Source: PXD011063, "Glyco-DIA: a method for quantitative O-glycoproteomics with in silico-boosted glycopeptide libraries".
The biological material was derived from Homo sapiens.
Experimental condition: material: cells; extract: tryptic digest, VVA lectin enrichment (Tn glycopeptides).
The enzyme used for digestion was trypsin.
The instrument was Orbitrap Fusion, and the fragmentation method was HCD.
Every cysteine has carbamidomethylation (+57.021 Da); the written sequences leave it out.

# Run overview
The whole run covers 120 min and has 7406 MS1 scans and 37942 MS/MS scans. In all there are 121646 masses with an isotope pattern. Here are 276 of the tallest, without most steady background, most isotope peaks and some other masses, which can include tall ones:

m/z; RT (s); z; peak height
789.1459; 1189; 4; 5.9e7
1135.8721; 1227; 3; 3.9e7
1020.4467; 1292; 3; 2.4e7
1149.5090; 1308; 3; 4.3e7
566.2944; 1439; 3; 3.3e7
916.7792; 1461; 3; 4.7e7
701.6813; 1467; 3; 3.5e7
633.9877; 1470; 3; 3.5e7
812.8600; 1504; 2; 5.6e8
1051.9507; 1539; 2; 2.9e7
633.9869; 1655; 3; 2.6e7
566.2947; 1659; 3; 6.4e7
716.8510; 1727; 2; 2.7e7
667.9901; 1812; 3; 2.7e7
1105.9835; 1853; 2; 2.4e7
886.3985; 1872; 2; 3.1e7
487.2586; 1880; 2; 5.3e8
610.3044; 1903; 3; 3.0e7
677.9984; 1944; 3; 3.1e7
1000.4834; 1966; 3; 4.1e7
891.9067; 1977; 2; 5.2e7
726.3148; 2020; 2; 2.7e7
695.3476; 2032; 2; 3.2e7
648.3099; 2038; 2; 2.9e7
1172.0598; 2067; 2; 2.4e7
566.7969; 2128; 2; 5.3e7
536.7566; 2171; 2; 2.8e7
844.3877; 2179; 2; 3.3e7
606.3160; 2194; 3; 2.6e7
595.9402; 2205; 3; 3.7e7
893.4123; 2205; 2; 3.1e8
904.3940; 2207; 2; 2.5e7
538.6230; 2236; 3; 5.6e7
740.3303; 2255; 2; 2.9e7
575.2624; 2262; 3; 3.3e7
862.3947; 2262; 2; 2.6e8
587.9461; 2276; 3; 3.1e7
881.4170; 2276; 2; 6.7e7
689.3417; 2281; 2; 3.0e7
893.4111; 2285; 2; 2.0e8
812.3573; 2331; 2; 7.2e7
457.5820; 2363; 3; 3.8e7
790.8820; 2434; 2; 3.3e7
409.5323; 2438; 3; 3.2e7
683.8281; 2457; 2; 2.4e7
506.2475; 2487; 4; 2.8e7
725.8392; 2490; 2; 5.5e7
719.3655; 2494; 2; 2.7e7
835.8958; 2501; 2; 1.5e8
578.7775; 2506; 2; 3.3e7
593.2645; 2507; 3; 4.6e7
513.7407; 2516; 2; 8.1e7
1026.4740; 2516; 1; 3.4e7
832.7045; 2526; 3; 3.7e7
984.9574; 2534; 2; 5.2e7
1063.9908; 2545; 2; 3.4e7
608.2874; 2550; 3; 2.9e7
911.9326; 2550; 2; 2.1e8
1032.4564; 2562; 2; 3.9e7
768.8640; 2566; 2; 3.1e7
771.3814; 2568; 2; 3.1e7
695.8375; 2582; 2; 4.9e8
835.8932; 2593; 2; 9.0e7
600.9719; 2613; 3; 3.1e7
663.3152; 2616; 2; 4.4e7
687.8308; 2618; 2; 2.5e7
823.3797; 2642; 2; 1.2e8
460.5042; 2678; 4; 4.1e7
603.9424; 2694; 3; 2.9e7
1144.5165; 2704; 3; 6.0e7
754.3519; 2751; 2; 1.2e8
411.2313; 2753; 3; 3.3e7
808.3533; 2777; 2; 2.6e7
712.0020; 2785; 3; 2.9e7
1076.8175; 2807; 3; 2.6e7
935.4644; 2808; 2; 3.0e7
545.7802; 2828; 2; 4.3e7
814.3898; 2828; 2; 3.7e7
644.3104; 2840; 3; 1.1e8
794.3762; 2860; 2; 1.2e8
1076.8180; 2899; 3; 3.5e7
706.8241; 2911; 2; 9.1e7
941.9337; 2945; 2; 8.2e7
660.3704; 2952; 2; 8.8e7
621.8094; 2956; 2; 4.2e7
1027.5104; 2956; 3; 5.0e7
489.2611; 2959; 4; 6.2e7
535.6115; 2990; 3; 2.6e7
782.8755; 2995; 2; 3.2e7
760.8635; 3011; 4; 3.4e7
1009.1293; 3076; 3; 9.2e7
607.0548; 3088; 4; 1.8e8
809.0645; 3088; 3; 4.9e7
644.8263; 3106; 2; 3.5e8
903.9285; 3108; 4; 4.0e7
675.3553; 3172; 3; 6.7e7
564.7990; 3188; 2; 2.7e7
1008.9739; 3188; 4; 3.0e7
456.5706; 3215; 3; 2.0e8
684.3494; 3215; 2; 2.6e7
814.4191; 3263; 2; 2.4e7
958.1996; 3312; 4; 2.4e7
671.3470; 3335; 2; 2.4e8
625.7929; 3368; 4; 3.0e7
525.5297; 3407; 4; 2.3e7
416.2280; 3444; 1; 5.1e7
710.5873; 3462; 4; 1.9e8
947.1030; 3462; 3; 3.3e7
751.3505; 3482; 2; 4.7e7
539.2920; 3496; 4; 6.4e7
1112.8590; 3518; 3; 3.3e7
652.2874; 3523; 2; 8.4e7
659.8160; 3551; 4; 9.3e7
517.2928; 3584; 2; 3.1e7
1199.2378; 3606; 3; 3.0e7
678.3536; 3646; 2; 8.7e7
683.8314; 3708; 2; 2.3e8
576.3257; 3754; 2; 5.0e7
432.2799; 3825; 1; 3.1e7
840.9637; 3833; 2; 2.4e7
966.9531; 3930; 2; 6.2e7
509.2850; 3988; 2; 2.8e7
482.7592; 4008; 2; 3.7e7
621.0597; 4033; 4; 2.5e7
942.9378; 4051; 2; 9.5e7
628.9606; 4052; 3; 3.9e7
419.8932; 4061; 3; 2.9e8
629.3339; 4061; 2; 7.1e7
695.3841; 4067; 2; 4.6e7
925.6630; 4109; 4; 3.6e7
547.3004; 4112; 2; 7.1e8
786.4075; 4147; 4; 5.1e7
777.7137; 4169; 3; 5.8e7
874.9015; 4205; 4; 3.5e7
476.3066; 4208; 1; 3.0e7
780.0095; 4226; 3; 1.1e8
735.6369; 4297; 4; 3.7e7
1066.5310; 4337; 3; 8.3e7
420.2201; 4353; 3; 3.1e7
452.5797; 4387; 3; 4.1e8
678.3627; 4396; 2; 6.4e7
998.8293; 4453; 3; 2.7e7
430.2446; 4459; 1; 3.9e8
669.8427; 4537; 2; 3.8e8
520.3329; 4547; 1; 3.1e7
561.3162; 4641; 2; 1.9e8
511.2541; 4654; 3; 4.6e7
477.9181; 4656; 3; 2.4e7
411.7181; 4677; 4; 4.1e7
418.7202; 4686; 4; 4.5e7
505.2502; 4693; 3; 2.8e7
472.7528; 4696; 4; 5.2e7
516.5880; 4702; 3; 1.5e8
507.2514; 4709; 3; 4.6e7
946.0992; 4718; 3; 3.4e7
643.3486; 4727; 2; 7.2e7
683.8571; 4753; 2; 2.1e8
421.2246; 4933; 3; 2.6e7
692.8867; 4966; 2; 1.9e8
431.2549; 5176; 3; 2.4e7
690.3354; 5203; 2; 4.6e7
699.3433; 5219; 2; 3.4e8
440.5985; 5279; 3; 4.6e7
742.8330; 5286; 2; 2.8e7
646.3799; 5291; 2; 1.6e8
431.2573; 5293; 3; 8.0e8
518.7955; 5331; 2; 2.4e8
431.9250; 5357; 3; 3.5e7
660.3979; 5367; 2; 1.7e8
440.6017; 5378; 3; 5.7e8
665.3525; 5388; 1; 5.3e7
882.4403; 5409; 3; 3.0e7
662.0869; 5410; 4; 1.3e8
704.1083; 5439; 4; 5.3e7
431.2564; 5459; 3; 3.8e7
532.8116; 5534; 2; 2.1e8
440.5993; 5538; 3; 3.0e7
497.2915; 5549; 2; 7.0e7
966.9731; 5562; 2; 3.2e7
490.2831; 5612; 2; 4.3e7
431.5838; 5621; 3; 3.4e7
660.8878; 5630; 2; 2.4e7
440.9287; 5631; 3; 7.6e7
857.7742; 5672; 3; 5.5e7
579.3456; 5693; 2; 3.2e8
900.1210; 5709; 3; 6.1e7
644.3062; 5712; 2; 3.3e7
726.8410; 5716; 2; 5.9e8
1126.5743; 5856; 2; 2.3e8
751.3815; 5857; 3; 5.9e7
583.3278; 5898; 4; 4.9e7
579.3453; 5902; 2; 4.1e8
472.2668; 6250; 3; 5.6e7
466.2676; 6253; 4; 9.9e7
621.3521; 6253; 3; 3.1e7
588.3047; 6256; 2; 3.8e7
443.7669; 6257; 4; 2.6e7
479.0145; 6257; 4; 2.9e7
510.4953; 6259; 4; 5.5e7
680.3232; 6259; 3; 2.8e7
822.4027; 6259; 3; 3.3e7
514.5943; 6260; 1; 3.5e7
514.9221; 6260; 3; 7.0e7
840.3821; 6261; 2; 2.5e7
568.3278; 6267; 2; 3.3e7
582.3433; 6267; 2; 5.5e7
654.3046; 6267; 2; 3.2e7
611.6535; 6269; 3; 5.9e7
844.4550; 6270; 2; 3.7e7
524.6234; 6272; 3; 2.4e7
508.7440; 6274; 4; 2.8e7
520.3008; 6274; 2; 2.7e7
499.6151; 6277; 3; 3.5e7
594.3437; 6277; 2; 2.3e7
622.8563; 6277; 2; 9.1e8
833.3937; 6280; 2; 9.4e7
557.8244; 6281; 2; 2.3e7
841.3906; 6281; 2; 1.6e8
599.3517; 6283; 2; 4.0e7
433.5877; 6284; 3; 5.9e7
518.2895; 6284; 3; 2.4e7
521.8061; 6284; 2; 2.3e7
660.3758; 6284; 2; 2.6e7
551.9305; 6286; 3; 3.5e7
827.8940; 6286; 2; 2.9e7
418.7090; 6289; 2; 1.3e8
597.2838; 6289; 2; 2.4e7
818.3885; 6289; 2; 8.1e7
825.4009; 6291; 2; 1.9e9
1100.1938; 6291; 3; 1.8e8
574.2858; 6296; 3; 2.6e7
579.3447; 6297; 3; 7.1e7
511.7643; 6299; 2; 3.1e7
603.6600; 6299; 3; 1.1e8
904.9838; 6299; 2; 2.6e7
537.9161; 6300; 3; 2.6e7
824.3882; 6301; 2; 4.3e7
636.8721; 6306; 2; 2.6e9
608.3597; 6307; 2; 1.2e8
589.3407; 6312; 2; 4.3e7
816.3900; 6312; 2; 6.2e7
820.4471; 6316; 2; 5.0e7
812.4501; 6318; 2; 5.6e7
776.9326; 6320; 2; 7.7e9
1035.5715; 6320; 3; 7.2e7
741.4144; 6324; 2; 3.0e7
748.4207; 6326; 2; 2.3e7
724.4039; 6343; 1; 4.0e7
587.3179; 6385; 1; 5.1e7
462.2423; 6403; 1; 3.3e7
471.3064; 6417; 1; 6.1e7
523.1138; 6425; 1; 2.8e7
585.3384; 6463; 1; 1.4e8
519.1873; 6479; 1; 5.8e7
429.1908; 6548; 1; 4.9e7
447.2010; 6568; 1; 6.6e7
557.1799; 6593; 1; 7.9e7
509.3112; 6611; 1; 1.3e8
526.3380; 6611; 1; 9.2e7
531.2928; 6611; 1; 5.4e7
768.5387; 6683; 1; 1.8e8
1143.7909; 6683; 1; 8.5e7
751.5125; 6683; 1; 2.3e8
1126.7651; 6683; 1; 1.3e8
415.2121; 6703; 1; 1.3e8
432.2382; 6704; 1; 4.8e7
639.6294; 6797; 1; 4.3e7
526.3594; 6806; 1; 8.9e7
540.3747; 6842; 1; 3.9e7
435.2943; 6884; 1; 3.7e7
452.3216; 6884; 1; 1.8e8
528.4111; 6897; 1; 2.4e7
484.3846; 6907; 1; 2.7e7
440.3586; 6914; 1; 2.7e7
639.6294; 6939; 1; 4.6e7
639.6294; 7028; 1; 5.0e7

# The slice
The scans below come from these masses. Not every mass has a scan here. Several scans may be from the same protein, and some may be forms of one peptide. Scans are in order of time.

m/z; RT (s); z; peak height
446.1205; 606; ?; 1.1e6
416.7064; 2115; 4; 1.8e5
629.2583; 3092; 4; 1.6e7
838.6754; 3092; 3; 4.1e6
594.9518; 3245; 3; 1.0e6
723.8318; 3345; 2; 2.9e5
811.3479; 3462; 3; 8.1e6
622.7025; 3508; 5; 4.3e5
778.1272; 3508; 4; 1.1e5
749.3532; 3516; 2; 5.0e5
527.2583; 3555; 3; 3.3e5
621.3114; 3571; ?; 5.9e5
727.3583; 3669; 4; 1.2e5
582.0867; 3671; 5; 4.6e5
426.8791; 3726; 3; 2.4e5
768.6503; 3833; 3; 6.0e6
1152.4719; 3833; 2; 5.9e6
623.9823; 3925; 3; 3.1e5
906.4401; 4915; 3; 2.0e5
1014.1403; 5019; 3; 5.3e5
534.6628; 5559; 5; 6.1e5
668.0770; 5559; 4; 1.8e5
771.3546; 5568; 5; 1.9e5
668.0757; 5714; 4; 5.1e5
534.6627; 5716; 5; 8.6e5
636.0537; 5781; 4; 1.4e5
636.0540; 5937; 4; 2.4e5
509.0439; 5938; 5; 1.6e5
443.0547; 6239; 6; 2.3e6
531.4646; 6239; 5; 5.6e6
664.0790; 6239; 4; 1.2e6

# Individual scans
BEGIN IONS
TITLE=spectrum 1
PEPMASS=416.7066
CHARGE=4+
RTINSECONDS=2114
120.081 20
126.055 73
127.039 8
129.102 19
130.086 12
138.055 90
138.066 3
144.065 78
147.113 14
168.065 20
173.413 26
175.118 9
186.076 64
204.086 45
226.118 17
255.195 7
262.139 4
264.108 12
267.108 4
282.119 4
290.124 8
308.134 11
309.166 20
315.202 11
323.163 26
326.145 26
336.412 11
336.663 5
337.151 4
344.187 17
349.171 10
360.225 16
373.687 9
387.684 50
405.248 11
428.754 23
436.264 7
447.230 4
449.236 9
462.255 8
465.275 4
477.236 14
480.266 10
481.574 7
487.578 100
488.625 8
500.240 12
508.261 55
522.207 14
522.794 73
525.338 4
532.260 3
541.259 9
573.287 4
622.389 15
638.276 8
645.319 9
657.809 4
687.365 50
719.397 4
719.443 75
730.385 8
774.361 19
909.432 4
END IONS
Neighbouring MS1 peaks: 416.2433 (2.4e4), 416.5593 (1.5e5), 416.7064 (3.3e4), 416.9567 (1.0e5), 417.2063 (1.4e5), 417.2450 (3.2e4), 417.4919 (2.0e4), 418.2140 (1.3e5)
Fragment matches: 147.113: y1 +K, 262.139: y2 +D, 349.171: y3 +S, 462.255: y4 +L, 687.365: y6 +PQ, 344.187: y6²⁺, 477.236: y8²⁺ +HE, 449.236: y11³⁺ +RVH, 508.261: b4, 645.319: b5 +H, 323.163: b5²⁺, 774.361: b6 +E, 387.684: b6²⁺, 500.240: b8²⁺ +PQ, 657.809: b11²⁺ +LSD, 129.102: y1-H2O, 130.086: y1-NH3, 573.287: y5-NH3, 480.266: a4, 138.055: oxonium HexNAc fragment, 144.065: oxonium HexNAc fragment, 168.065: oxonium HexNAc-2H2O, 186.076: oxonium HexNAc-H2O, 204.086: oxonium HexNAc, 487.578: Y0³⁺, 226.118: internal PQ, 267.108: internal HE, 541.259: internal PQLSD
Top hit: DRVHHEPQLS(O-HexNAc1)DK, highly likely, 90%
From: Calumenin (CALU, O43852)

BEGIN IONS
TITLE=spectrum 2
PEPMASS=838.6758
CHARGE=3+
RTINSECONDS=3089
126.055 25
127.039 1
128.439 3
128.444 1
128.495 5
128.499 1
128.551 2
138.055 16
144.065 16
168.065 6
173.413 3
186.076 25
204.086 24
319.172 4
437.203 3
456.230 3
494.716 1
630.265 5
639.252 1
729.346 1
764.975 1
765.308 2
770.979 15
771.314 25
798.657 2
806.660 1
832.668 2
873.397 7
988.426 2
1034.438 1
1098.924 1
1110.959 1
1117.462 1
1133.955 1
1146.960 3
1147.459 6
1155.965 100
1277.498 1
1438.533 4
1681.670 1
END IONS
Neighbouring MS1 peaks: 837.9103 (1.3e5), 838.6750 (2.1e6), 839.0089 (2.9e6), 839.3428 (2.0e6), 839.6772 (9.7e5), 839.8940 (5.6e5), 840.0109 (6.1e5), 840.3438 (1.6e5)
Fragment matches: 319.172: y3 +GSR, 456.230: y4 +H, 729.346: y6 +CI, 873.397: y8 +GS, 437.203: y8²⁺, 988.426: y9 +D, 494.716: y9²⁺, 1117.462: y10 +E, 1277.498: y11 +C, 639.252: y11²⁺, 1681.670: y14 +QFE, 630.265: b5, 1034.438: b8 +QFE, 1438.533: b11 +CED, 138.055: oxonium HexNAc fragment, 144.065: oxonium HexNAc fragment, 168.065: oxonium HexNAc-2H2O, 186.076: oxonium HexNAc-H2O, 204.086: oxonium HexNAc, 770.979: Y0³⁺, 1155.965: Y0²⁺, 771.314: Y0³⁺ M+1
Top hit: TCRPDQFECEDGSCIHGSR plus O-linked sugar of composition HexNAc1 (+203.079 Da), site not determined, highly likely, 90%
From: Very low-density lipoprotein receptor (VLDLR, P98155)

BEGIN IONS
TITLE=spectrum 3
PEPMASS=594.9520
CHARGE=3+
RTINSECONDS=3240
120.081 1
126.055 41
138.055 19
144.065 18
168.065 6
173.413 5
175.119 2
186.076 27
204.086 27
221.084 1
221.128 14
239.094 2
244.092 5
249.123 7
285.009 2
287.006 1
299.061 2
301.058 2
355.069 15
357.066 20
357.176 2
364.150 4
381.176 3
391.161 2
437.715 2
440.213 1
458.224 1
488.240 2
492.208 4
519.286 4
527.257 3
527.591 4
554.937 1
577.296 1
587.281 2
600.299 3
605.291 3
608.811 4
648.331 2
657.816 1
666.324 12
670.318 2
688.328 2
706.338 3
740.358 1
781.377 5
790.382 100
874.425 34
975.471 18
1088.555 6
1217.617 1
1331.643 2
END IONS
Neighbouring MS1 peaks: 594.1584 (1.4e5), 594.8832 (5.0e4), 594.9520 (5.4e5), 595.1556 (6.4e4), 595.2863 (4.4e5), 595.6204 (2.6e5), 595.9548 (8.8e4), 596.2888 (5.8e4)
Fragment matches: 175.119: y1 +R, 519.286: y4 +SKE, 648.331: y5 +E, 874.425: y7 +PE, 437.715: y7²⁺, 975.471: y8 +T, 488.240: y8²⁺, 1088.555: y9 +L, 608.811: y10²⁺ +Q, 1331.643: y11 +D, 666.324: y11²⁺, 249.123: b2 +TF, 364.150: b3 +D, 492.208: b4 +Q, 605.291: b5 +L, 706.338: b6 +T, 600.299: y10-NH3²⁺, 657.816: y11-NH3²⁺, 587.281: b5-H2O, 688.328: b6-H2O, 221.128: a2, 577.296: a5, 138.055: oxonium HexNAc fragment, 144.065: oxonium HexNAc fragment, 168.065: oxonium HexNAc-2H2O, 186.076: oxonium HexNAc-H2O, 204.086: oxonium HexNAc, 527.257: Y0³⁺, 790.382: Y0²⁺, 244.092: internal DQ, 357.176: internal DQL, 391.161: internal FDQ, 458.224: internal DQLT, 120.081: imm(F), 527.591: Y0³⁺ M+1
Top hit: TFDQLTPEESKER plus O-linked sugar of composition HexNAc1 (+203.079 Da), site not determined, highly likely, 90%
From: Calumenin (CALU, O43852)

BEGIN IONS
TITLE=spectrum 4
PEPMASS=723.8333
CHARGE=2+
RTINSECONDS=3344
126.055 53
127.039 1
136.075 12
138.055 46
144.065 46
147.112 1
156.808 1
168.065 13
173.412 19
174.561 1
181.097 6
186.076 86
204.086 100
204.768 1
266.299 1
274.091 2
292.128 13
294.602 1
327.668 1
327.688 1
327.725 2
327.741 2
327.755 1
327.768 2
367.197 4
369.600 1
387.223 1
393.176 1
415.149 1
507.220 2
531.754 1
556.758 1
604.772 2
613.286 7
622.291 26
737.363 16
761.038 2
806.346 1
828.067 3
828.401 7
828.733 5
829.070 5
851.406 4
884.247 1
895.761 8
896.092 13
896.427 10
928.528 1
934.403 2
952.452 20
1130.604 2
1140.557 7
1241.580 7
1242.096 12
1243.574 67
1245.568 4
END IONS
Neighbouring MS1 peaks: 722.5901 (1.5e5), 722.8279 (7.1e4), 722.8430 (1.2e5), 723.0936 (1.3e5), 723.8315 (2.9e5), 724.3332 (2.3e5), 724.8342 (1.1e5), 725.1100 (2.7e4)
Fragment matches: 147.112: y1 +K, 367.197: y3 +GY, 737.363: y6 +PCI, 851.406: y7 +N, 952.452: y8 +T, 292.128: b2 +YQ, 393.176: b3 +T, 507.220: b4 +N, 934.403: b8, 531.754: y9-H2O²⁺, 138.055: oxonium HexNAc fragment, 144.065: oxonium HexNAc fragment, 168.065: oxonium HexNAc-2H2O, 186.076: oxonium HexNAc-H2O, 204.086: oxonium HexNAc, 622.291: Y0²⁺, 1243.574: Y0, 136.075: imm(Y)
Top hit: YQT(O-HexNAc1)NPCIGYK, highly likely, 90%
From: Integrin beta-5 (ITGB5, P18084)

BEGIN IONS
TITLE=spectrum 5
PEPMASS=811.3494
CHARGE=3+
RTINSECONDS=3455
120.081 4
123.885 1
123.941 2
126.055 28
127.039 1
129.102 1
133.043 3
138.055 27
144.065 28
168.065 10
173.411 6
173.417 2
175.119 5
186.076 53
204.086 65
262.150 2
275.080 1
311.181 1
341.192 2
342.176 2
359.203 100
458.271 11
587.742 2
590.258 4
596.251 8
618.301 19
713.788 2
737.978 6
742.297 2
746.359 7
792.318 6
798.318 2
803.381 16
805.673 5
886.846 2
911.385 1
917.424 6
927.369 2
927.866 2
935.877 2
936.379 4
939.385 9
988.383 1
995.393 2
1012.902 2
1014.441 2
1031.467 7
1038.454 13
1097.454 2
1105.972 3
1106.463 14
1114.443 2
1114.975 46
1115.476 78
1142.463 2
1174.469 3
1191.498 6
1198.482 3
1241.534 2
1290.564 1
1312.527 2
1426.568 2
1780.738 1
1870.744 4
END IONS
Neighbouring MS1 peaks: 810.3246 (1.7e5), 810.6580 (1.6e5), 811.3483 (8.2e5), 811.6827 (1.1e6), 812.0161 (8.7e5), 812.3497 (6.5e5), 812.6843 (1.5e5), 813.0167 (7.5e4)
Fragment matches: 175.119: y1 +R, 262.150: y2 +S, 359.203: y3 +P, 458.271: y4 +V, 618.301: y5 +C, 746.359: y6 +Q, 803.381: y7 +G, 917.424: y8 +N, 1031.467: y9 +N, 1191.498: y10 +C, 596.251: y10²⁺, 1290.564: y11 +V, 590.258: b5, 792.318: b7 +SD, 939.385: b8 +F, 1038.454: b9 +V, 1198.482: b10 +C, 1312.527: b11 +N, 1426.568: b12 +N, 713.788: b12²⁺, 742.297: b13²⁺ +G, 1870.744: b16 +QCV, 935.877: b16²⁺, 341.192: y3-H2O, 342.176: y3-NH3, 1014.441: y9-NH3, 1174.469: y10-NH3, 587.742: y10-NH3²⁺, 911.385: y16-H2O²⁺, 927.369: b16-NH3²⁺, 138.055: oxonium HexNAc fragment, 144.065: oxonium HexNAc fragment, 168.065: oxonium HexNAc-2H2O, 186.076: oxonium HexNAc-H2O, 204.086: oxonium HexNAc, 1114.975: Y0²⁺, 275.080: internal CN, 120.081: imm(F), 133.043: imm(C(cam)), 927.866: b16-NH3²⁺ M+1, 1115.476: Y0²⁺ M+1
Top hit: KTCAESDFVCNNGQCVPSR, carrying O-linked sugar of composition HexNAc1 (+203.079 Da) at an undetermined site, highly likely, 90%
From: Very low-density lipoprotein receptor (VLDLR, P98155)

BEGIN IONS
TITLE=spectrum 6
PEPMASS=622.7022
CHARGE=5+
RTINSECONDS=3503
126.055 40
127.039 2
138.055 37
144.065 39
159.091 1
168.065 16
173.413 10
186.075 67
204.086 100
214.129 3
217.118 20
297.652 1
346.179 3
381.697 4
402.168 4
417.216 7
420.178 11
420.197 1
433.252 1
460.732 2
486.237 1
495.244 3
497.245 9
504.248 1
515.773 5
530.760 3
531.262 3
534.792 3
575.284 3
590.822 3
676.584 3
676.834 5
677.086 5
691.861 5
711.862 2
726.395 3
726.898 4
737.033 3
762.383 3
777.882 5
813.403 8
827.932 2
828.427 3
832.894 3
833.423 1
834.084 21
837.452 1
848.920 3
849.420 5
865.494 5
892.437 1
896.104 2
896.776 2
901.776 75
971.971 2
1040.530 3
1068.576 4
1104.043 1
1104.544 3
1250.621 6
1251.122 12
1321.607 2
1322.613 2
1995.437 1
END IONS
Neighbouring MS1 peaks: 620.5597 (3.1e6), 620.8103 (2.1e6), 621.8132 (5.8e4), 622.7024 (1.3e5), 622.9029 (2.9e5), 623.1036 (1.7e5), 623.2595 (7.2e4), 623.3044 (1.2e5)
Fragment matches: 865.494: y7, 433.252: y7²⁺, 711.862: y13²⁺, 214.129: b2 +GR, 497.245: b5 +PGE, 297.652: b6²⁺ +P, 346.179: b7²⁺ +P, 762.383: b8 +A, 381.697: b8²⁺, 833.423: b9 +A, 417.216: b9²⁺, 460.732: b10²⁺ +S, 504.248: b11²⁺ +S, 575.284: b13²⁺ +AA, 1321.607: b15 +GD, 495.244: b11-H2O²⁺, 530.760: b12-H2O²⁺, 138.055: oxonium HexNAc fragment, 144.065: oxonium HexNAc fragment, 168.065: oxonium HexNAc-2H2O, 186.075: oxonium HexNAc-H2O, 204.086: oxonium HexNAc, 676.584: Y1⁴⁺, 834.084: Y0³⁺, 901.776: Y1³⁺, 1250.621: Y0²⁺, 159.091: imm(W), 531.262: b12-H2O²⁺ M+1, 676.834: Y1⁴⁺ M+1, 677.086: Y1⁴⁺ M+2, 1251.122: Y0²⁺ M+1, 1322.613: b15 M+1
Top hit: GRPGEPPAASSAAGDAGWPNKHTLR plus O-linked sugar of composition HexNAc3 (+609.238 Da), site not determined, highly likely, 90%
From: Extracellular serine/threonine protein kinase FAM20C (FAM20C, Q8IXL6)

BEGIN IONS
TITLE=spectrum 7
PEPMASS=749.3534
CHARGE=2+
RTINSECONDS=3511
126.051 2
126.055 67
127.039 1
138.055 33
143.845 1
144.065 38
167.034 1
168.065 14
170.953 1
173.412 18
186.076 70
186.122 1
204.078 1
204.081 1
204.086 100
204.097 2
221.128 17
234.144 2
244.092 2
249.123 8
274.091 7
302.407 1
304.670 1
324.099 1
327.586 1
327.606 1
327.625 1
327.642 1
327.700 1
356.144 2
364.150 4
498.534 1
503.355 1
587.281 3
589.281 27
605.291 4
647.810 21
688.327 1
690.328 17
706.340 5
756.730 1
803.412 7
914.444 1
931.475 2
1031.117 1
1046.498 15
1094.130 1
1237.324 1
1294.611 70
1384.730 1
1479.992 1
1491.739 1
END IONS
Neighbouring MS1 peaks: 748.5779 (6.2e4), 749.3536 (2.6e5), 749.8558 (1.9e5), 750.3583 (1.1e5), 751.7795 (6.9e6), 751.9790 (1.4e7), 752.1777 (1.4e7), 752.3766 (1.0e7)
Fragment matches: 234.144: y2 +SK, 589.281: y5 +PEE, 690.328: y6 +T, 803.412: y7 +L, 931.475: y8 +Q, 1046.498: y9 +D, 249.123: b2 +TF, 364.150: b3 +D, 605.291: b5 +QL, 706.340: b6 +T, 914.444: y8-NH3, 587.281: b5-H2O, 688.327: b6-H2O, 221.128: a2, 138.055: oxonium HexNAc fragment, 144.065: oxonium HexNAc fragment, 168.065: oxonium HexNAc-2H2O, 186.076: oxonium HexNAc-H2O, 204.086: oxonium HexNAc, 647.810: Y0²⁺, 1294.611: Y0, 244.092: internal DQ, 356.144: internal PEE
Top hit: TFDQLTPEESK, carrying O-linked sugar of composition HexNAc1 (+203.079 Da) at an undetermined site, highly likely, 90%
From: Calumenin (CALU, O43852)

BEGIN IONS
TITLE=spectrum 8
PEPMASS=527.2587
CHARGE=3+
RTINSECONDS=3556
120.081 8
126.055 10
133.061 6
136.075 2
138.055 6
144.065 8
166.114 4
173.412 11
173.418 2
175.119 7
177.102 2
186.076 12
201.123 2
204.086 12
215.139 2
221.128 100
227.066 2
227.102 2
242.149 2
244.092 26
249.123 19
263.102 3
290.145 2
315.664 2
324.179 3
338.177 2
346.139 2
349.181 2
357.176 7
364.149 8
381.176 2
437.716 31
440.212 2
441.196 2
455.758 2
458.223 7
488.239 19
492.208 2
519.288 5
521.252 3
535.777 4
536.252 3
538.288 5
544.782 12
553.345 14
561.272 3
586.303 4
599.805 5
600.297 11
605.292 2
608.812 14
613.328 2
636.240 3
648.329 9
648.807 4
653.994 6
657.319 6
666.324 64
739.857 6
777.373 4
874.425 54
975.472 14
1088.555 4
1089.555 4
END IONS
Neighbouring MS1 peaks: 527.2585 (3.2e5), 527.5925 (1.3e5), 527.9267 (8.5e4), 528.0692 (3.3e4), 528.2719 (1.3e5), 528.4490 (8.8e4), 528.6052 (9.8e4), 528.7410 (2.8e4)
Fragment matches: 175.119: y1 +R, 519.288: y4 +SKE, 648.329: y5 +E, 777.373: y6 +E, 874.425: y7 +P, 437.716: y7²⁺, 975.472: y8 +T, 488.239: y8²⁺, 1088.555: y9 +L, 544.782: y9²⁺, 608.812: y10²⁺ +Q, 666.324: y11²⁺ +D, 739.857: y12²⁺ +F, 249.123: b2 +TF, 364.149: b3 +D, 492.208: b4 +Q, 605.292: b5 +L, 315.664: y5-H2O²⁺, 535.777: y9-H2O²⁺, 599.805: y10-H2O²⁺, 600.297: y10-NH3²⁺, 657.319: y11-H2O²⁺, 346.139: b3-H2O, 221.128: a2, 521.252: p-H2O³⁺, 215.139: internal LT, 227.102: internal PE, 242.149: internal QL, 244.092: internal DQ, 263.102: internal FD, 357.176: internal DQL, 458.223: internal DQLT, 120.081: imm(F), 1089.555: y9 M+1
Top hit: TFDQLTPEESKER, almost certain, 99%
From: Calumenin (CALU, O43852)

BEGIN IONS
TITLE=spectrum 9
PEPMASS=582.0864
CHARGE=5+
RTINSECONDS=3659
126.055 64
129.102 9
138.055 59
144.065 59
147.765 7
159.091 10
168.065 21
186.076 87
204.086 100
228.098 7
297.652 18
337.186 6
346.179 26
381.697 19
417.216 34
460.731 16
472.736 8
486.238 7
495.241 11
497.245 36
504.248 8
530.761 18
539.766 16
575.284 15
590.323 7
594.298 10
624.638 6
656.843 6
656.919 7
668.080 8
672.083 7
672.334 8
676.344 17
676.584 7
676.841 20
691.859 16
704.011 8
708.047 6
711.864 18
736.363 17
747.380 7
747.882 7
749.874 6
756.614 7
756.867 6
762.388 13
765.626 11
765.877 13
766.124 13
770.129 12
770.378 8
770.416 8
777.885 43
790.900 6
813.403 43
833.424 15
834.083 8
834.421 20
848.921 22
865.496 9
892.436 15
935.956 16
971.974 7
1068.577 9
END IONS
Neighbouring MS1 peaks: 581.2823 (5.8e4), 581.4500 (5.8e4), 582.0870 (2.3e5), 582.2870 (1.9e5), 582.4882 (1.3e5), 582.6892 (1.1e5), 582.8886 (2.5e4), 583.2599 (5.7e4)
Fragment matches: 865.496: y7, 590.323: y10²⁺ +AGW, 676.344: y12²⁺ +GD, 711.864: y13²⁺ +A, 747.380: y14²⁺ +A, 790.900: y15²⁺ +S, 834.421: y16²⁺ +S, 497.245: b5, 594.298: b6 +P, 297.652: b6²⁺, 346.179: b7²⁺ +P, 762.388: b8 +A, 381.697: b8²⁺, 833.424: b9 +A, 417.216: b9²⁺, 460.731: b10²⁺ +S, 504.248: b11²⁺ +S, 539.766: b12²⁺ +A, 575.284: b13²⁺ +A, 495.241: b11-H2O²⁺, 530.761: b12-H2O²⁺, 138.055: oxonium HexNAc fragment, 144.065: oxonium HexNAc fragment, 168.065: oxonium HexNAc-2H2O, 186.076: oxonium HexNAc-H2O, 204.086: oxonium HexNAc, 676.584: Y1⁴⁺, 834.083: Y0³⁺, 337.186: internal PPAA, 159.091: imm(W), 676.841: Y1⁴⁺ M+1, 747.882: y14²⁺ M+1
Top hit: GRPGEPPAASSAAGDAGWPNKHTLR with O-linked sugar of composition HexNAc2 (+406.159 Da) (unlocalised), highly likely, 90%
From: Extracellular serine/threonine protein kinase FAM20C (FAM20C, Q8IXL6)

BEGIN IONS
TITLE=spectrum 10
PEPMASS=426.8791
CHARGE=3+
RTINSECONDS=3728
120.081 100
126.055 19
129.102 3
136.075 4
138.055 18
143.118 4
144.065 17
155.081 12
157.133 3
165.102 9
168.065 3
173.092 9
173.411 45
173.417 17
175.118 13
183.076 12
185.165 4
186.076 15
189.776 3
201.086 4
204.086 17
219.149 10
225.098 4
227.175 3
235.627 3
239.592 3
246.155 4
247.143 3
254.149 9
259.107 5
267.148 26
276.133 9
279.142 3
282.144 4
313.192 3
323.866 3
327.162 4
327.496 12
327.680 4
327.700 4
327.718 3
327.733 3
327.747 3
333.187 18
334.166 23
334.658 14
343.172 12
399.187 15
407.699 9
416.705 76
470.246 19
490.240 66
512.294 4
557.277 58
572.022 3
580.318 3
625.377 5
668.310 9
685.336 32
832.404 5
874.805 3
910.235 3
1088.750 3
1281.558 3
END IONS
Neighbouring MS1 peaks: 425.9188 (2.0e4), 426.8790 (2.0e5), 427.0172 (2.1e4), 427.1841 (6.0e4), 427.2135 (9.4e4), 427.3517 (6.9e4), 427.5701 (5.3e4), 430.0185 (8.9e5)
Fragment matches: 175.118: y1 +R, 246.155: y2 +A, 333.187: y3 +S, 470.246: y4 +H, 235.627: y4²⁺, 557.277: y5 +S, 279.142: y5²⁺, 685.336: y6 +Q, 343.172: y6²⁺, 832.404: y7 +F, 416.705: y7²⁺, 490.240: y8²⁺ +F, 327.162: y8³⁺, 201.086: b2 +EA, 668.310: y6-NH3, 334.166: y6-H2O²⁺, 334.658: y6-NH3²⁺, 407.699: y7-H2O²⁺, 183.076: b2-H2O, 282.144: b3-H2O, 173.092: a2, 219.149: internal VF-CO, 225.098: internal SH, 247.143: internal VF, 276.133: internal FQ, 120.081: imm(F)
Top hit: EAVFFQSHSAR, almost certain, 99%
From: DNA-directed RNA polymerase II subunit RPB9 (POLR2I, P36954)

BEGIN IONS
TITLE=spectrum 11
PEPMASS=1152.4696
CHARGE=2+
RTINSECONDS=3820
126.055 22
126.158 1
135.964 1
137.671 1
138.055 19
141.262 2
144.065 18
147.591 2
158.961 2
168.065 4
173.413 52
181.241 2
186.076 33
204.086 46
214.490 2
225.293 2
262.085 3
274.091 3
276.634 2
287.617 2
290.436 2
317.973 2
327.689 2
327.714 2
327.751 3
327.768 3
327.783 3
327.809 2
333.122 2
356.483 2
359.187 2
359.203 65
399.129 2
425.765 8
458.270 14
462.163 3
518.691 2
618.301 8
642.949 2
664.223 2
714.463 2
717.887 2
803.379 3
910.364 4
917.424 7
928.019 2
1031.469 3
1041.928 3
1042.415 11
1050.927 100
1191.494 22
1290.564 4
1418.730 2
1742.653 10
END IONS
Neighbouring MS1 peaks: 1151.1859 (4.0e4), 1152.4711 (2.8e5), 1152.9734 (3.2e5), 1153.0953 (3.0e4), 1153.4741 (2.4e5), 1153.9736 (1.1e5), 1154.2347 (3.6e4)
Fragment matches: 359.203: y3 +PSR, 458.270: y4 +V, 618.301: y5 +C, 803.379: y7 +GQ, 917.424: y8 +N, 1031.469: y9 +N, 1191.494: y10 +C, 1290.564: y11 +V, 262.085: b2 +TC, 333.122: b3 +A, 462.163: b4 +E, 664.223: b6 +SD, 910.364: b8 +FV, 1742.653: b15, 138.055: oxonium HexNAc fragment, 144.065: oxonium HexNAc fragment, 168.065: oxonium HexNAc-2H2O, 186.076: oxonium HexNAc-H2O, 204.086: oxonium HexNAc, 1050.927: Y0²⁺
Top hit: TCAESDFVCNNGQCVPSR and O-linked sugar of composition HexNAc1 (+203.079 Da), position not fixed by the fragments, highly likely, 90%
From: Very low-density lipoprotein receptor (VLDLR, P98155)

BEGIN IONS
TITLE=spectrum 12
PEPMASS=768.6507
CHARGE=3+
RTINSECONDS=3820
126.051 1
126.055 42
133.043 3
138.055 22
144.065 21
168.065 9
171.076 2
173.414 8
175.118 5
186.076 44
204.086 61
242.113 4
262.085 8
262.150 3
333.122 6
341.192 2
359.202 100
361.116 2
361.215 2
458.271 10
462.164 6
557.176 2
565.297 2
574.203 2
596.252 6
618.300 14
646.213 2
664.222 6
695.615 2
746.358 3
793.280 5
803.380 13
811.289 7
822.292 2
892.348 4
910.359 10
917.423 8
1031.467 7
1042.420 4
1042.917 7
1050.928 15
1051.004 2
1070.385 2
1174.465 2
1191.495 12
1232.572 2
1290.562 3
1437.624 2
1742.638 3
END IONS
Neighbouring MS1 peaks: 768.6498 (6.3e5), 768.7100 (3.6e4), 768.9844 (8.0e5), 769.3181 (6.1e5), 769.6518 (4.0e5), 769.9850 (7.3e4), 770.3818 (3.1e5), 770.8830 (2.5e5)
Fragment matches: 175.118: y1 +R, 262.150: y2 +S, 359.202: y3 +P, 458.271: y4 +V, 618.300: y5 +C, 746.358: y6 +Q, 803.380: y7 +G, 917.423: y8 +N, 1031.467: y9 +N, 1191.495: y10 +C, 596.252: y10²⁺, 1290.562: y11 +V, 1437.624: y12 +F, 262.085: b2 +TC, 333.122: b3 +A, 462.164: b4 +E, 664.222: b6 +SD, 811.289: b7 +F, 910.359: b8 +V, 1070.385: b9 +C, 1742.638: b15, 341.192: y3-H2O, 1174.465: y10-NH3, 646.213: b6-H2O, 793.280: b7-H2O, 892.348: b8-H2O, 138.055: oxonium HexNAc fragment, 144.065: oxonium HexNAc fragment, 168.065: oxonium HexNAc-2H2O, 186.076: oxonium HexNAc-H2O, 204.086: oxonium HexNAc, 1050.928: Y0²⁺, 361.116: internal CAE, 133.043: imm(C(cam))
Top hit: TCAESDFVCNNGQCVPSR, carrying O-linked sugar of composition HexNAc1 (+203.079 Da) at an undetermined site, highly likely, 90%
From: Very low-density lipoprotein receptor (VLDLR, P98155)

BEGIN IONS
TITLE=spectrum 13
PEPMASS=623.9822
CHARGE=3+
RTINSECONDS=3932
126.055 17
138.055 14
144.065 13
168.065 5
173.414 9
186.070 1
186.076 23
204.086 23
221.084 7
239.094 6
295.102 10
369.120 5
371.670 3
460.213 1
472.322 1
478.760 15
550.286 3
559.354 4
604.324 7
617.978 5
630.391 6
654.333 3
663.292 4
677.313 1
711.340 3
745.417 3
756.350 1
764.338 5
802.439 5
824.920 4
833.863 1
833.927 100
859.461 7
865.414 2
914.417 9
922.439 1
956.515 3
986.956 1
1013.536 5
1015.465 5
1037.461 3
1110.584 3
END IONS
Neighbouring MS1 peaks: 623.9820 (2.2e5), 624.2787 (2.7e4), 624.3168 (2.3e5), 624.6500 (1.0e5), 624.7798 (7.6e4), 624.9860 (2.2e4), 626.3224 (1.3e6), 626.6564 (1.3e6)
Fragment matches: 472.322: y4, 559.354: y5 +S, 630.391: y6 +A, 745.417: y7 +D, 802.439: y8 +G, 859.461: y9 +G, 956.515: y10 +P, 478.760: y10²⁺, 1013.536: y11 +G, 1110.584: y12 +P, 604.324: y13²⁺ +P, 460.213: b4, 711.340: b7 +PPG, 865.414: b9 +PG, 922.439: b10 +G, 1037.461: b11 +D, 138.055: oxonium HexNAc fragment, 144.065: oxonium HexNAc fragment, 168.065: oxonium HexNAc-2H2O, 186.076: oxonium HexNAc-H2O, 204.086: oxonium HexNAc, 833.927: Y0²⁺
Top hit: RSESPPGPGGDASLLAR and O-linked sugar of composition HexNAc1 (+203.079 Da), position not fixed by the fragments, highly likely, 90%
From: Extracellular serine/threonine protein kinase FAM20C (FAM20C, Q8IXL6)

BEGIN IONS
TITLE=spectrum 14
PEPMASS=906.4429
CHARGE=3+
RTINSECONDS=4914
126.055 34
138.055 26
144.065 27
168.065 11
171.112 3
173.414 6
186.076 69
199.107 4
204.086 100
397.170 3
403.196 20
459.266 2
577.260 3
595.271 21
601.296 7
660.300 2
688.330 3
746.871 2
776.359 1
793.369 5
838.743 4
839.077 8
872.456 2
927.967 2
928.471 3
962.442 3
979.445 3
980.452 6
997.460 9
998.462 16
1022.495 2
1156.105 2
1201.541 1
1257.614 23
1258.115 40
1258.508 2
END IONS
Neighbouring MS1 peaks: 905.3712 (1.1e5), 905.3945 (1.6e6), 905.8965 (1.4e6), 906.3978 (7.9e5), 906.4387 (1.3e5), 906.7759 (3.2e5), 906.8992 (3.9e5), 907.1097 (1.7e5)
Fragment matches: no assignments
Top hit: no peptide assigned

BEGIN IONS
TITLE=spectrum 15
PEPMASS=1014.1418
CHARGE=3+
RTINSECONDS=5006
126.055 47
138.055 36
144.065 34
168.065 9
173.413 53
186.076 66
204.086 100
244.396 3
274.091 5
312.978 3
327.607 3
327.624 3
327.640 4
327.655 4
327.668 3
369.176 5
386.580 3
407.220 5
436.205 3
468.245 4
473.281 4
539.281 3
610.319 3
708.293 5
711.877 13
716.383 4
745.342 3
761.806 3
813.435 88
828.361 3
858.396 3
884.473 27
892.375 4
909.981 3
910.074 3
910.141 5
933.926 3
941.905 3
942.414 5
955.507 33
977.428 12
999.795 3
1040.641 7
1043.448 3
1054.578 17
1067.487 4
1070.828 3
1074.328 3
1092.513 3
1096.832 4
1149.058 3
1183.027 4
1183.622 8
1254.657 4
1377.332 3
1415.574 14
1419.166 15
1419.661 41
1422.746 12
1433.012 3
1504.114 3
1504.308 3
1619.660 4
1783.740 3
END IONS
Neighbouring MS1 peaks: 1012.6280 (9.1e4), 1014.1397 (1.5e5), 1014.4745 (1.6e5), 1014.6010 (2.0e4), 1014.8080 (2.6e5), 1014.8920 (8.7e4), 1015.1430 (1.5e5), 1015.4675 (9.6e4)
Fragment matches: no assignments
Top hit: not identified

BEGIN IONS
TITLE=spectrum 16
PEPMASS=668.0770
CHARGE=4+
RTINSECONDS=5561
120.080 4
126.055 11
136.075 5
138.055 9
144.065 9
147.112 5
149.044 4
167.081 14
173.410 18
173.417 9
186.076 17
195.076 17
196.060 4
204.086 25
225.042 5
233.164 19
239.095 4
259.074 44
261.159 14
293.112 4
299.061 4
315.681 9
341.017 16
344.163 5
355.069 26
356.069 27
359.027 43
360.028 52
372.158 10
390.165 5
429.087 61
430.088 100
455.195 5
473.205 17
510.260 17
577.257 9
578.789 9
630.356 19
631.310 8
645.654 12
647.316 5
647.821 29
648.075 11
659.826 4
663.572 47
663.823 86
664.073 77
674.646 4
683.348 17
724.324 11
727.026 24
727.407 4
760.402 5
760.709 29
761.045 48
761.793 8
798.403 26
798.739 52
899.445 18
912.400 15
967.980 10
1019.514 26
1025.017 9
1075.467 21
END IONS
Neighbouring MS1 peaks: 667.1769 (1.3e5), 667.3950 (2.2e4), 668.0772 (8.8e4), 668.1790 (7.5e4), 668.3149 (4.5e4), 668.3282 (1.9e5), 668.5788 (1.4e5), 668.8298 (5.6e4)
Fragment matches: 147.112: y1 +K, 630.356: y6, 315.681: y6²⁺, 1019.514: y9 +PYE, 510.260: y9²⁺, 578.789: y10²⁺ +H, 647.316: y11²⁺ +H, 760.402: y13²⁺ +LL, 899.445: y15²⁺ +YD, 967.980: y16²⁺ +H, 645.654: y16³⁺, 683.348: y17³⁺ +L, 727.026: y18³⁺ +M, 760.709: y19³⁺ +T, 798.403: y20³⁺ +I, 390.165: b3 +EM(ox)I, 259.074: b2-H2O, 372.158: b3-H2O, 473.205: b4-H2O, 663.572: p-H2O⁴⁺, 663.823: p-NH3⁴⁺, 136.075: imm(Y), 664.073: p-NH3⁴⁺ M+1, 761.045: y19³⁺ M+1, 798.739: y20³⁺ M+1
Top hit: EM(ox)ITMLHYDLLHHPYEPSGNKK, almost certain, 99%
From: Cell division cycle 5-like protein (CDC5L, Q99459)

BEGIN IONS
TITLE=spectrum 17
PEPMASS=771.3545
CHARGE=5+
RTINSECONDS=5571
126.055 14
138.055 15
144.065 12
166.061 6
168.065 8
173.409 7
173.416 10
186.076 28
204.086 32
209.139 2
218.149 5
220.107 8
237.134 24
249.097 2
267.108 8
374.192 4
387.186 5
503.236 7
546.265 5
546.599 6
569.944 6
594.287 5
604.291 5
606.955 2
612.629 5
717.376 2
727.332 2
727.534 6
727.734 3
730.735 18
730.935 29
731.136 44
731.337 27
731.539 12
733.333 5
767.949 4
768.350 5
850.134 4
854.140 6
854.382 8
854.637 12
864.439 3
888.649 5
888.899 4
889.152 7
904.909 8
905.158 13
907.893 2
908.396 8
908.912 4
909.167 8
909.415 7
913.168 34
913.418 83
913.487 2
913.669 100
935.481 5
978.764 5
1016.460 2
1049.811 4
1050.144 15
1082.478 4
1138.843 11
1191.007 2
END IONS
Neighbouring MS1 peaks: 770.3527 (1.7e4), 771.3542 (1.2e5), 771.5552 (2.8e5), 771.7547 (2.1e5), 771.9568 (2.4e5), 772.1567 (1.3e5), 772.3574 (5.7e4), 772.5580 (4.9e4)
Fragment matches: 218.149: y2 +AK, 604.291: y6, 717.376: y7 +L, 864.439: y8 +F, 935.481: y9 +A, 594.287: y11²⁺ +HD, 733.333: y13²⁺ +YD, 907.893: y16²⁺ +SFD, 1049.811: y28³⁺, 237.134: b2 +VH, 374.192: b3 +H, 503.236: b4 +E, 546.265: b14³⁺, 569.944: b15³⁺ +A, 612.629: b16³⁺ +Q, 209.139: a2, 138.055: oxonium HexNAc fragment, 144.065: oxonium HexNAc fragment, 168.065: oxonium HexNAc-2H2O, 186.076: oxonium HexNAc-H2O, 204.086: oxonium HexNAc, 730.735: Y0⁵⁺, 913.168: Y0⁴⁺, 546.599: b14³⁺ M+1, 730.935: Y0⁵⁺ M+1, 731.136: Y0⁵⁺ M+2, 731.337: Y0⁵⁺ M+3, 913.418: Y0⁴⁺ M+1, 913.669: Y0⁴⁺ M+2
Top hit: VHHEPQLSDKVHNDAQSFDYDHDAFLGAEEAK plus O-linked sugar of composition HexNAc1 (+203.079 Da), site not determined, highly likely, 90%
From: Calumenin (CALU, O43852)

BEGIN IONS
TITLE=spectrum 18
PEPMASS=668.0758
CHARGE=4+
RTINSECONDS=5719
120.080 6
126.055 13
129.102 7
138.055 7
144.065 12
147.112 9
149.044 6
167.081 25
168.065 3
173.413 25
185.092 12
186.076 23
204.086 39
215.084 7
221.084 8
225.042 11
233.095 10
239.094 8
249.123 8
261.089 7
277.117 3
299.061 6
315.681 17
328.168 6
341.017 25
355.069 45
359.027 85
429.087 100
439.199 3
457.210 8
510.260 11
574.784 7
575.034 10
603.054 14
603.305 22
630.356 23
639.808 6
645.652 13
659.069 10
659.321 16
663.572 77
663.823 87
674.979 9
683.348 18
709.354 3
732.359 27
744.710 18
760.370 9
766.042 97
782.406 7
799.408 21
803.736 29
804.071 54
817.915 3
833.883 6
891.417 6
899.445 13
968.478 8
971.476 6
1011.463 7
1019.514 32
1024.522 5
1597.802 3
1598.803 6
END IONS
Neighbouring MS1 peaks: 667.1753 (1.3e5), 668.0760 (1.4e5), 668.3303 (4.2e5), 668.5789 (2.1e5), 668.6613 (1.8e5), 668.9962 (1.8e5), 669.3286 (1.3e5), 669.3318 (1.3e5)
Same precursor as scan 16, but 3 min later. A modification may sit on another residue here, which would move the fragments between the two sites. Recurring here: that scan's y1, y6, y6²⁺, y9, y9²⁺, y15²⁺, y16³⁺ and y17³⁺.
Fragment matches: 147.112: y1 +K, 630.356: y6, 315.681: y6²⁺, 1019.514: y9 +PYE, 510.260: y9²⁺, 817.915: y14²⁺, 899.445: y15²⁺ +Y, 645.652: y16³⁺ +H, 1024.522: y17²⁺ +L, 683.348: y17³⁺, 732.359: y18³⁺ +M(ox), 766.042: y19³⁺ +T, 574.784: y19⁴⁺, 803.736: y20³⁺ +I, 603.054: y20⁴⁺, 261.089: b2 +EM, 129.102: y1-H2O, 457.210: b4-H2O, 1011.463: b16-H2O²⁺, 233.095: a2, 663.572: p-H2O⁴⁺, 663.823: p-NH3⁴⁺, 167.081: internal PS-H2O, 185.092: internal PS, 575.034: y19⁴⁺ M+1, 603.305: y20⁴⁺ M+1, 804.071: y20³⁺ M+1
Top hit: EMITM(ox)LHYDLLHHPYEPSGNKK, highly likely, 90%
From: Cell division cycle 5-like protein (CDC5L, Q99459)

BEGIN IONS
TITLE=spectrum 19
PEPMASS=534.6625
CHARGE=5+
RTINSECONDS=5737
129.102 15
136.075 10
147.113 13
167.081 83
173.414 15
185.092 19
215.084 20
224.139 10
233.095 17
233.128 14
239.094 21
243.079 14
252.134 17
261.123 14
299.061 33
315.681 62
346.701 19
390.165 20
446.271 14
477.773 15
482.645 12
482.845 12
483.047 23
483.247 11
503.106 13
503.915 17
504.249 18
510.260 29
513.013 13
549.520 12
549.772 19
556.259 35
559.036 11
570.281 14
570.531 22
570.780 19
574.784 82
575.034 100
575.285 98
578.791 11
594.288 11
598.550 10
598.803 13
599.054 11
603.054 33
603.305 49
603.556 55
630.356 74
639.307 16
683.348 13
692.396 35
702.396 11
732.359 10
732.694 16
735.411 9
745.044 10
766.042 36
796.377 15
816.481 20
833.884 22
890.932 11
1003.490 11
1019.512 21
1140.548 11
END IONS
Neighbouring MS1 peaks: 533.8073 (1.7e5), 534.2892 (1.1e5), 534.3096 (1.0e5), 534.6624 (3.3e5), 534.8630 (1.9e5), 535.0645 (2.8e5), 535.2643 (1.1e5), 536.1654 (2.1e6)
Same neutral mass as scan 18, at another charge and at about the same time. Shared peaks include scan 18's y1, y6, y6²⁺, y9, y9²⁺, y17³⁺, y18³⁺ and y19³⁺.
Fragment matches: 147.113: y1 +K, 446.271: y4 +GNK, 630.356: y6 +PS, 315.681: y6²⁺, 1019.512: y9 +PYE, 510.260: y9²⁺, 578.791: y10²⁺ +H, 683.348: y17³⁺, 732.359: y18³⁺ +M(ox), 766.042: y19³⁺ +T, 482.645: y20⁵⁺ +I, 129.102: y1-H2O, 570.281: y10-NH3²⁺, 890.932: y15-NH3²⁺, 243.079: b2-H2O, 233.095: a2, 390.165: internal PYE, 136.075: imm(Y), 482.845: y20⁵⁺ M+1, 483.047: y20⁵⁺ M+2, 483.247: y20⁵⁺ M+3, 570.780: y10-NH3²⁺ M+1, 732.694: y18³⁺ M+1
Top hit: EMITM(ox)LHYDLLHHPYEPSGNKK, highly likely, 85%; or EM(ox)ITMLHYDLLHHPYEPSGNKK, less likely, 5%
From: Cell division cycle 5-like protein (CDC5L, Q99459)

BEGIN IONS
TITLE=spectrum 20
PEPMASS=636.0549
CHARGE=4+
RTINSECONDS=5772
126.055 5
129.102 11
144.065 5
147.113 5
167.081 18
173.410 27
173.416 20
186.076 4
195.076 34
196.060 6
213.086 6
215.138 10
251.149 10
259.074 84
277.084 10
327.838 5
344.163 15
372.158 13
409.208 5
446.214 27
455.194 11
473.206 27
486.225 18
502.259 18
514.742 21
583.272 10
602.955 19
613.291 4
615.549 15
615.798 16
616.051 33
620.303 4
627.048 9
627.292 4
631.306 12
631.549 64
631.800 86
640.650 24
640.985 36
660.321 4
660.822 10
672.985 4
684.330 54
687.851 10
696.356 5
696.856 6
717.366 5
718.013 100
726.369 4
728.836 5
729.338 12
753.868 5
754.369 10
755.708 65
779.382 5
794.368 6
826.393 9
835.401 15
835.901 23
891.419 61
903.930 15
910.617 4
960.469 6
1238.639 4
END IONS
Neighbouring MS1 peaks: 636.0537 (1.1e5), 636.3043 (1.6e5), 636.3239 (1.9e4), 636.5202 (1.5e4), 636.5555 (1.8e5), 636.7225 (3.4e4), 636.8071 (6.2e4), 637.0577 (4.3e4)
Compared with scan 18, the neutral mass is about 128.08 Da lighter. Recurring here: scan 18's y1. Shifted by that mass, divided by the ion's charge: scan 18's y9 to 891.419 (y8 here), y9²⁺ to 446.214 (y8²⁺ here), y14²⁺ to 753.868 (y13²⁺ here), y15²⁺ to 835.401 (y14²⁺ here), y16³⁺ to 602.955 (y15³⁺ here).
Fragment matches: 147.113: y1 +K, 502.259: y5, 631.306: y6 +E, 794.368: y7 +Y, 891.419: y8 +P, 446.214: y8²⁺, 514.742: y9²⁺ +H, 583.272: y10²⁺ +H, 696.356: y12²⁺ +LL, 753.868: y13²⁺ +D, 835.401: y14²⁺ +Y, 903.930: y15²⁺ +H, 602.955: y15³⁺, 960.469: y16²⁺ +L, 640.650: y16³⁺, 684.330: y17³⁺ +M, 718.013: y18³⁺ +T, 755.708: y19³⁺ +I, 277.084: b2 +EM(ox), 129.102: y1-H2O, 613.291: y6-H2O, 826.393: y14-H2O²⁺, 213.086: b2-CH4SO, 259.074: b2-H2O, 372.158: b3-H2O, 473.206: b4-H2O, 631.549: p-H2O⁴⁺, 631.800: p-NH3⁴⁺, 215.138: internal IT, 251.149: internal LH, 640.985: y16³⁺ M+1, 696.856: y12²⁺ M+1, 835.901: y14²⁺ M+1
Top hit: EM(ox)ITMLHYDLLHHPYEPSGNK, almost certain, 99%
From: Cell division cycle 5-like protein (CDC5L, Q99459)

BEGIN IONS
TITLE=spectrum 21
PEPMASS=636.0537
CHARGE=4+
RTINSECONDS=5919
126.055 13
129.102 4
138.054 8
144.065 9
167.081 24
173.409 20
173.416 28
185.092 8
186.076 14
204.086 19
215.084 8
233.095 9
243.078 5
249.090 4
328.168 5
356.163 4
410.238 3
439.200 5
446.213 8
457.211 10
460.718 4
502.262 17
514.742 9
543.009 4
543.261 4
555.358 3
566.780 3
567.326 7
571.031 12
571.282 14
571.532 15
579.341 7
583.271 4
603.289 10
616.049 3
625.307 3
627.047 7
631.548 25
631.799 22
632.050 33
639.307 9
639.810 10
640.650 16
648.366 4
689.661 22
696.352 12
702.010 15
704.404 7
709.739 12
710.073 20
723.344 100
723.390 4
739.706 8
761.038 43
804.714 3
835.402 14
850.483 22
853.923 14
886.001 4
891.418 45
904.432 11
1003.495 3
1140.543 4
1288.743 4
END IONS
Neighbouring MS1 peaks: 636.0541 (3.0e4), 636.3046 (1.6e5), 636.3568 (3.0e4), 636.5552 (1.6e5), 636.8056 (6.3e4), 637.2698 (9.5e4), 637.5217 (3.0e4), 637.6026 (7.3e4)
Same precursor as scan 20, but 2 min later. A modification may sit on another residue here, which would move the fragments between the two sites. The peaks in common include scan 20's y5, y8, y8²⁺, y9²⁺, y10²⁺, y12²⁺, y14²⁺ and y16³⁺.
Fragment matches: 502.262: y5, 891.418: y8 +PYE, 446.213: y8²⁺, 514.742: y9²⁺ +H, 583.271: y10²⁺ +H, 639.810: y11²⁺ +L, 696.352: y12²⁺ +L, 835.402: y14²⁺ +YD, 640.650: y16³⁺ +LH, 689.661: y17³⁺ +M(ox), 723.344: y18³⁺ +T, 761.038: y19³⁺ +I, 571.031: y19⁴⁺, 804.714: y20³⁺ +M, 129.102: y1-H2O, 243.078: b2-H2O, 356.163: b3-H2O, 457.211: b4-H2O, 233.095: a2, 631.548: p-H2O⁴⁺, 631.799: p-NH3⁴⁺, 167.081: internal PS-H2O, 185.092: internal PS, 249.090: internal TM(ox), 571.282: y19⁴⁺ M+1, 571.532: y19⁴⁺ M+2, 632.050: p-NH3⁴⁺ M+1
Top hit: EMITM(ox)LHYDLLHHPYEPSGNK, almost certain, 99%
From: Cell division cycle 5-like protein (CDC5L, Q99459)

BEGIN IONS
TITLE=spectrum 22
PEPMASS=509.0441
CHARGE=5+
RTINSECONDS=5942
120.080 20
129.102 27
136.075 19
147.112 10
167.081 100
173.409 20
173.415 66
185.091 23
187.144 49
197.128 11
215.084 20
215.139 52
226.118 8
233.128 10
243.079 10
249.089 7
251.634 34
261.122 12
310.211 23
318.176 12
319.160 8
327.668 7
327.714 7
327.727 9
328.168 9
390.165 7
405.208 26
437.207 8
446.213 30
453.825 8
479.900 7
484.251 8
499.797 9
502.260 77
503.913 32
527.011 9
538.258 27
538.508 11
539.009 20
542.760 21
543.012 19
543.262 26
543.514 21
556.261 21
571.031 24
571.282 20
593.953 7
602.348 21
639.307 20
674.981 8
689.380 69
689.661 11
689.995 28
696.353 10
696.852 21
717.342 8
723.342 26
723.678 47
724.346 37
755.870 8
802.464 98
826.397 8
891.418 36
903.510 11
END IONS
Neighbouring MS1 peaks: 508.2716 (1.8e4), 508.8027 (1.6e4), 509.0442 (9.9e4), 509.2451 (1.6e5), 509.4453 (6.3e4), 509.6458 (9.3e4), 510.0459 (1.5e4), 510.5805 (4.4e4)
The same neutral mass as scan 21, in a different charge state and at about the same time. The peaks in common include scan 21's y5, y8, y8²⁺, y12²⁺, y17³⁺ and y18³⁺.
Fragment matches: 147.112: y1 +K, 318.176: y3 +GN, 405.208: y4 +S, 502.260: y5 +P, 251.634: y5²⁺, 891.418: y8 +PYE, 446.213: y8²⁺, 696.353: y12²⁺, 689.661: y17³⁺, 723.342: y18³⁺ +T, 129.102: y1-H2O, 484.251: y5-H2O, 437.207: y8-H2O²⁺, 826.397: y14-H2O²⁺, 243.079: b2-H2O, 390.165: internal PYE, 136.075: imm(Y), 723.678: y18³⁺ M+1
Top hit: EMITM(ox)LHYDLLHHPYEPSGNK, more likely than not, 80%; or EM(ox)ITMLHYDLLHHPYEPSGNK, less likely, 5%
From: Cell division cycle 5-like protein (CDC5L, Q99459)

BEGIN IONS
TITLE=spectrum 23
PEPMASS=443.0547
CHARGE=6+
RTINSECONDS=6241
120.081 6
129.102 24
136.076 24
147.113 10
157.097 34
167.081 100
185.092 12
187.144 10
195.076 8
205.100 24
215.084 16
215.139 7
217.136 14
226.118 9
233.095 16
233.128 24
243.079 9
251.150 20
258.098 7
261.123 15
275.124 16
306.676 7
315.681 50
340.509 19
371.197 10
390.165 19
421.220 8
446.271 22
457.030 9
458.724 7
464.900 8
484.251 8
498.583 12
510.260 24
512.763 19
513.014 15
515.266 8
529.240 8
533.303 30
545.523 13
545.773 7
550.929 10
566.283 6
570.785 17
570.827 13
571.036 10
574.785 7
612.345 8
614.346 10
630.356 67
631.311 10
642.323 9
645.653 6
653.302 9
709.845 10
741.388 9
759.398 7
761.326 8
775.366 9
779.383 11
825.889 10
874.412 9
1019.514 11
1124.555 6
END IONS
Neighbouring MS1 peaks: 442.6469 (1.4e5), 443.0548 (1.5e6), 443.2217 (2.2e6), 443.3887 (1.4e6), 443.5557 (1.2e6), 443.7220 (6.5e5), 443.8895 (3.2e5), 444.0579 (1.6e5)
Against scan 18, this peptide measures about 15.99 Da lighter. The peaks in common include scan 18's y1, y6, y6²⁺, y9, y9²⁺ and y16³⁺.
Fragment matches: 147.113: y1 +K, 446.271: y4 +GNK, 533.303: y5 +S, 630.356: y6 +P, 315.681: y6²⁺, 759.398: y7 +E, 1019.514: y9 +PY, 510.260: y9²⁺, 340.509: y9³⁺, 645.653: y16³⁺, 129.102: y1-H2O, 612.345: y6-H2O, 306.676: y6-H2O²⁺, 741.388: y7-H2O, 371.197: y7-H2O²⁺, 243.079: b2-H2O, 233.095: a2, 390.165: internal PYE, 484.251: internal PSGNK, 529.240: internal LHYD, 136.076: imm(Y)
Top hit: EMITMLHYDLLHHPYEPSGNKK, highly likely, 90%
From: Cell division cycle 5-like protein (CDC5L, Q99459)

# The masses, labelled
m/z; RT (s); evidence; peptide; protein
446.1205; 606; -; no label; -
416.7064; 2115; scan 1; DRVHHEPQLS(O-HexNAc1)DK; CALU
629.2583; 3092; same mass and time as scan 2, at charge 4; TCRPDQFECEDGSCIHGSR + O-linked sugar of composition HexNAc1 (+203.079 Da) (site open); VLDLR
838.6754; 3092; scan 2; TCRPDQFECEDGSCIHGSR plus O-linked sugar of composition HexNAc1 (+203.079 Da), site not determined; VLDLR
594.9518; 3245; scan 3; TFDQLTPEESKER and O-linked sugar of composition HexNAc1 (+203.079 Da), position not fixed by the fragments; CALU
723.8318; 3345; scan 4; YQT(O-HexNAc1)NPCIGYK; ITGB5
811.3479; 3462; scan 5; KTCAESDFVCNNGQCVPSR and O-linked sugar of composition HexNAc1 (+203.079 Da), position not fixed by the fragments; VLDLR
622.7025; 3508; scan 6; GRPGEPPAASSAAGDAGWPNKHTLR with O-linked sugar of composition HexNAc3 (+609.238 Da); the site is not settled; FAM20C
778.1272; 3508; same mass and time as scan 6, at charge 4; GRPGEPPAASSAAGDAGWPNKHTLR and O-linked sugar of composition HexNAc3 (+609.238 Da), position not fixed by the fragments; FAM20C
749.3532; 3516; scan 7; TFDQLTPEESK with O-linked sugar of composition HexNAc1 (+203.079 Da) (unlocalised); CALU
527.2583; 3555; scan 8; TFDQLTPEESKER; CALU
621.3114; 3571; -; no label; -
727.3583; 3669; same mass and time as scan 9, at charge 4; GRPGEPPAASSAAGDAGWPNKHTLR, carrying O-linked sugar of composition HexNAc2 (+406.159 Da) at an undetermined site; FAM20C
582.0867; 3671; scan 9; GRPGEPPAASSAAGDAGWPNKHTLR + O-linked sugar of composition HexNAc2 (+406.159 Da) (site open); FAM20C
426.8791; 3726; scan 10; EAVFFQSHSAR; POLR2I
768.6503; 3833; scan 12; TCAESDFVCNNGQCVPSR plus O-linked sugar of composition HexNAc1 (+203.079 Da), site not determined; VLDLR
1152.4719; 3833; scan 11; TCAESDFVCNNGQCVPSR and O-linked sugar of composition HexNAc1 (+203.079 Da), position not fixed by the fragments; VLDLR
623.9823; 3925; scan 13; RSESPPGPGGDASLLAR + O-linked sugar of composition HexNAc1 (+203.079 Da) (site open); FAM20C
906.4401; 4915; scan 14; no label; -
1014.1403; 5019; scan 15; no label; -
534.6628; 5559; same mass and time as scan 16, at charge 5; EM(ox)ITMLHYDLLHHPYEPSGNKK; CDC5L
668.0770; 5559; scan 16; EM(ox)ITMLHYDLLHHPYEPSGNKK; CDC5L
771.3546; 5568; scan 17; VHHEPQLSDKVHNDAQSFDYDHDAFLGAEEAK with O-linked sugar of composition HexNAc1 (+203.079 Da); the site is not settled; CALU
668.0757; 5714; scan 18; EMITM(ox)LHYDLLHHPYEPSGNKK; CDC5L
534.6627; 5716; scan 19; EMITM(ox)LHYDLLHHPYEPSGNKK (site uncertain); CDC5L
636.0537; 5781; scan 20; EM(ox)ITMLHYDLLHHPYEPSGNK; CDC5L
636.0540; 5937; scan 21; EMITM(ox)LHYDLLHHPYEPSGNK; CDC5L
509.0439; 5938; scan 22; EMITM(ox)LHYDLLHHPYEPSGNK (site uncertain); CDC5L
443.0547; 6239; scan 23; EMITMLHYDLLHHPYEPSGNKK; CDC5L
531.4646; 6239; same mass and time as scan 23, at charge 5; EMITMLHYDLLHHPYEPSGNKK; CDC5L
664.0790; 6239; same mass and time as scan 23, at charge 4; EMITMLHYDLLHHPYEPSGNKK; CDC5L

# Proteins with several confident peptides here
- Scans 1, 3, 7, 8 and 17: 4 peptides of Calumenin (CALU, O43852). These scans cover residues 26-72 of its 315 residues.
- Scans 2, 5, 11 and 12: 3 peptides of Very low-density lipoprotein receptor (VLDLR, P98155). These scans cover residues 70-88 and 277-295 of its 873 residues.
- Scans 6, 9 and 13: 2 peptides of Extracellular serine/threonine protein kinase FAM20C (FAM20C, Q8IXL6). These scans cover residues 65-89 and 147-163 of its 584 residues.
- Scans 16, 18, 19, 20, 21, 22 and 23: 2 peptides of Cell division cycle 5-like protein (CDC5L, Q99459). These scans cover residues 578-599 of its 802 residues.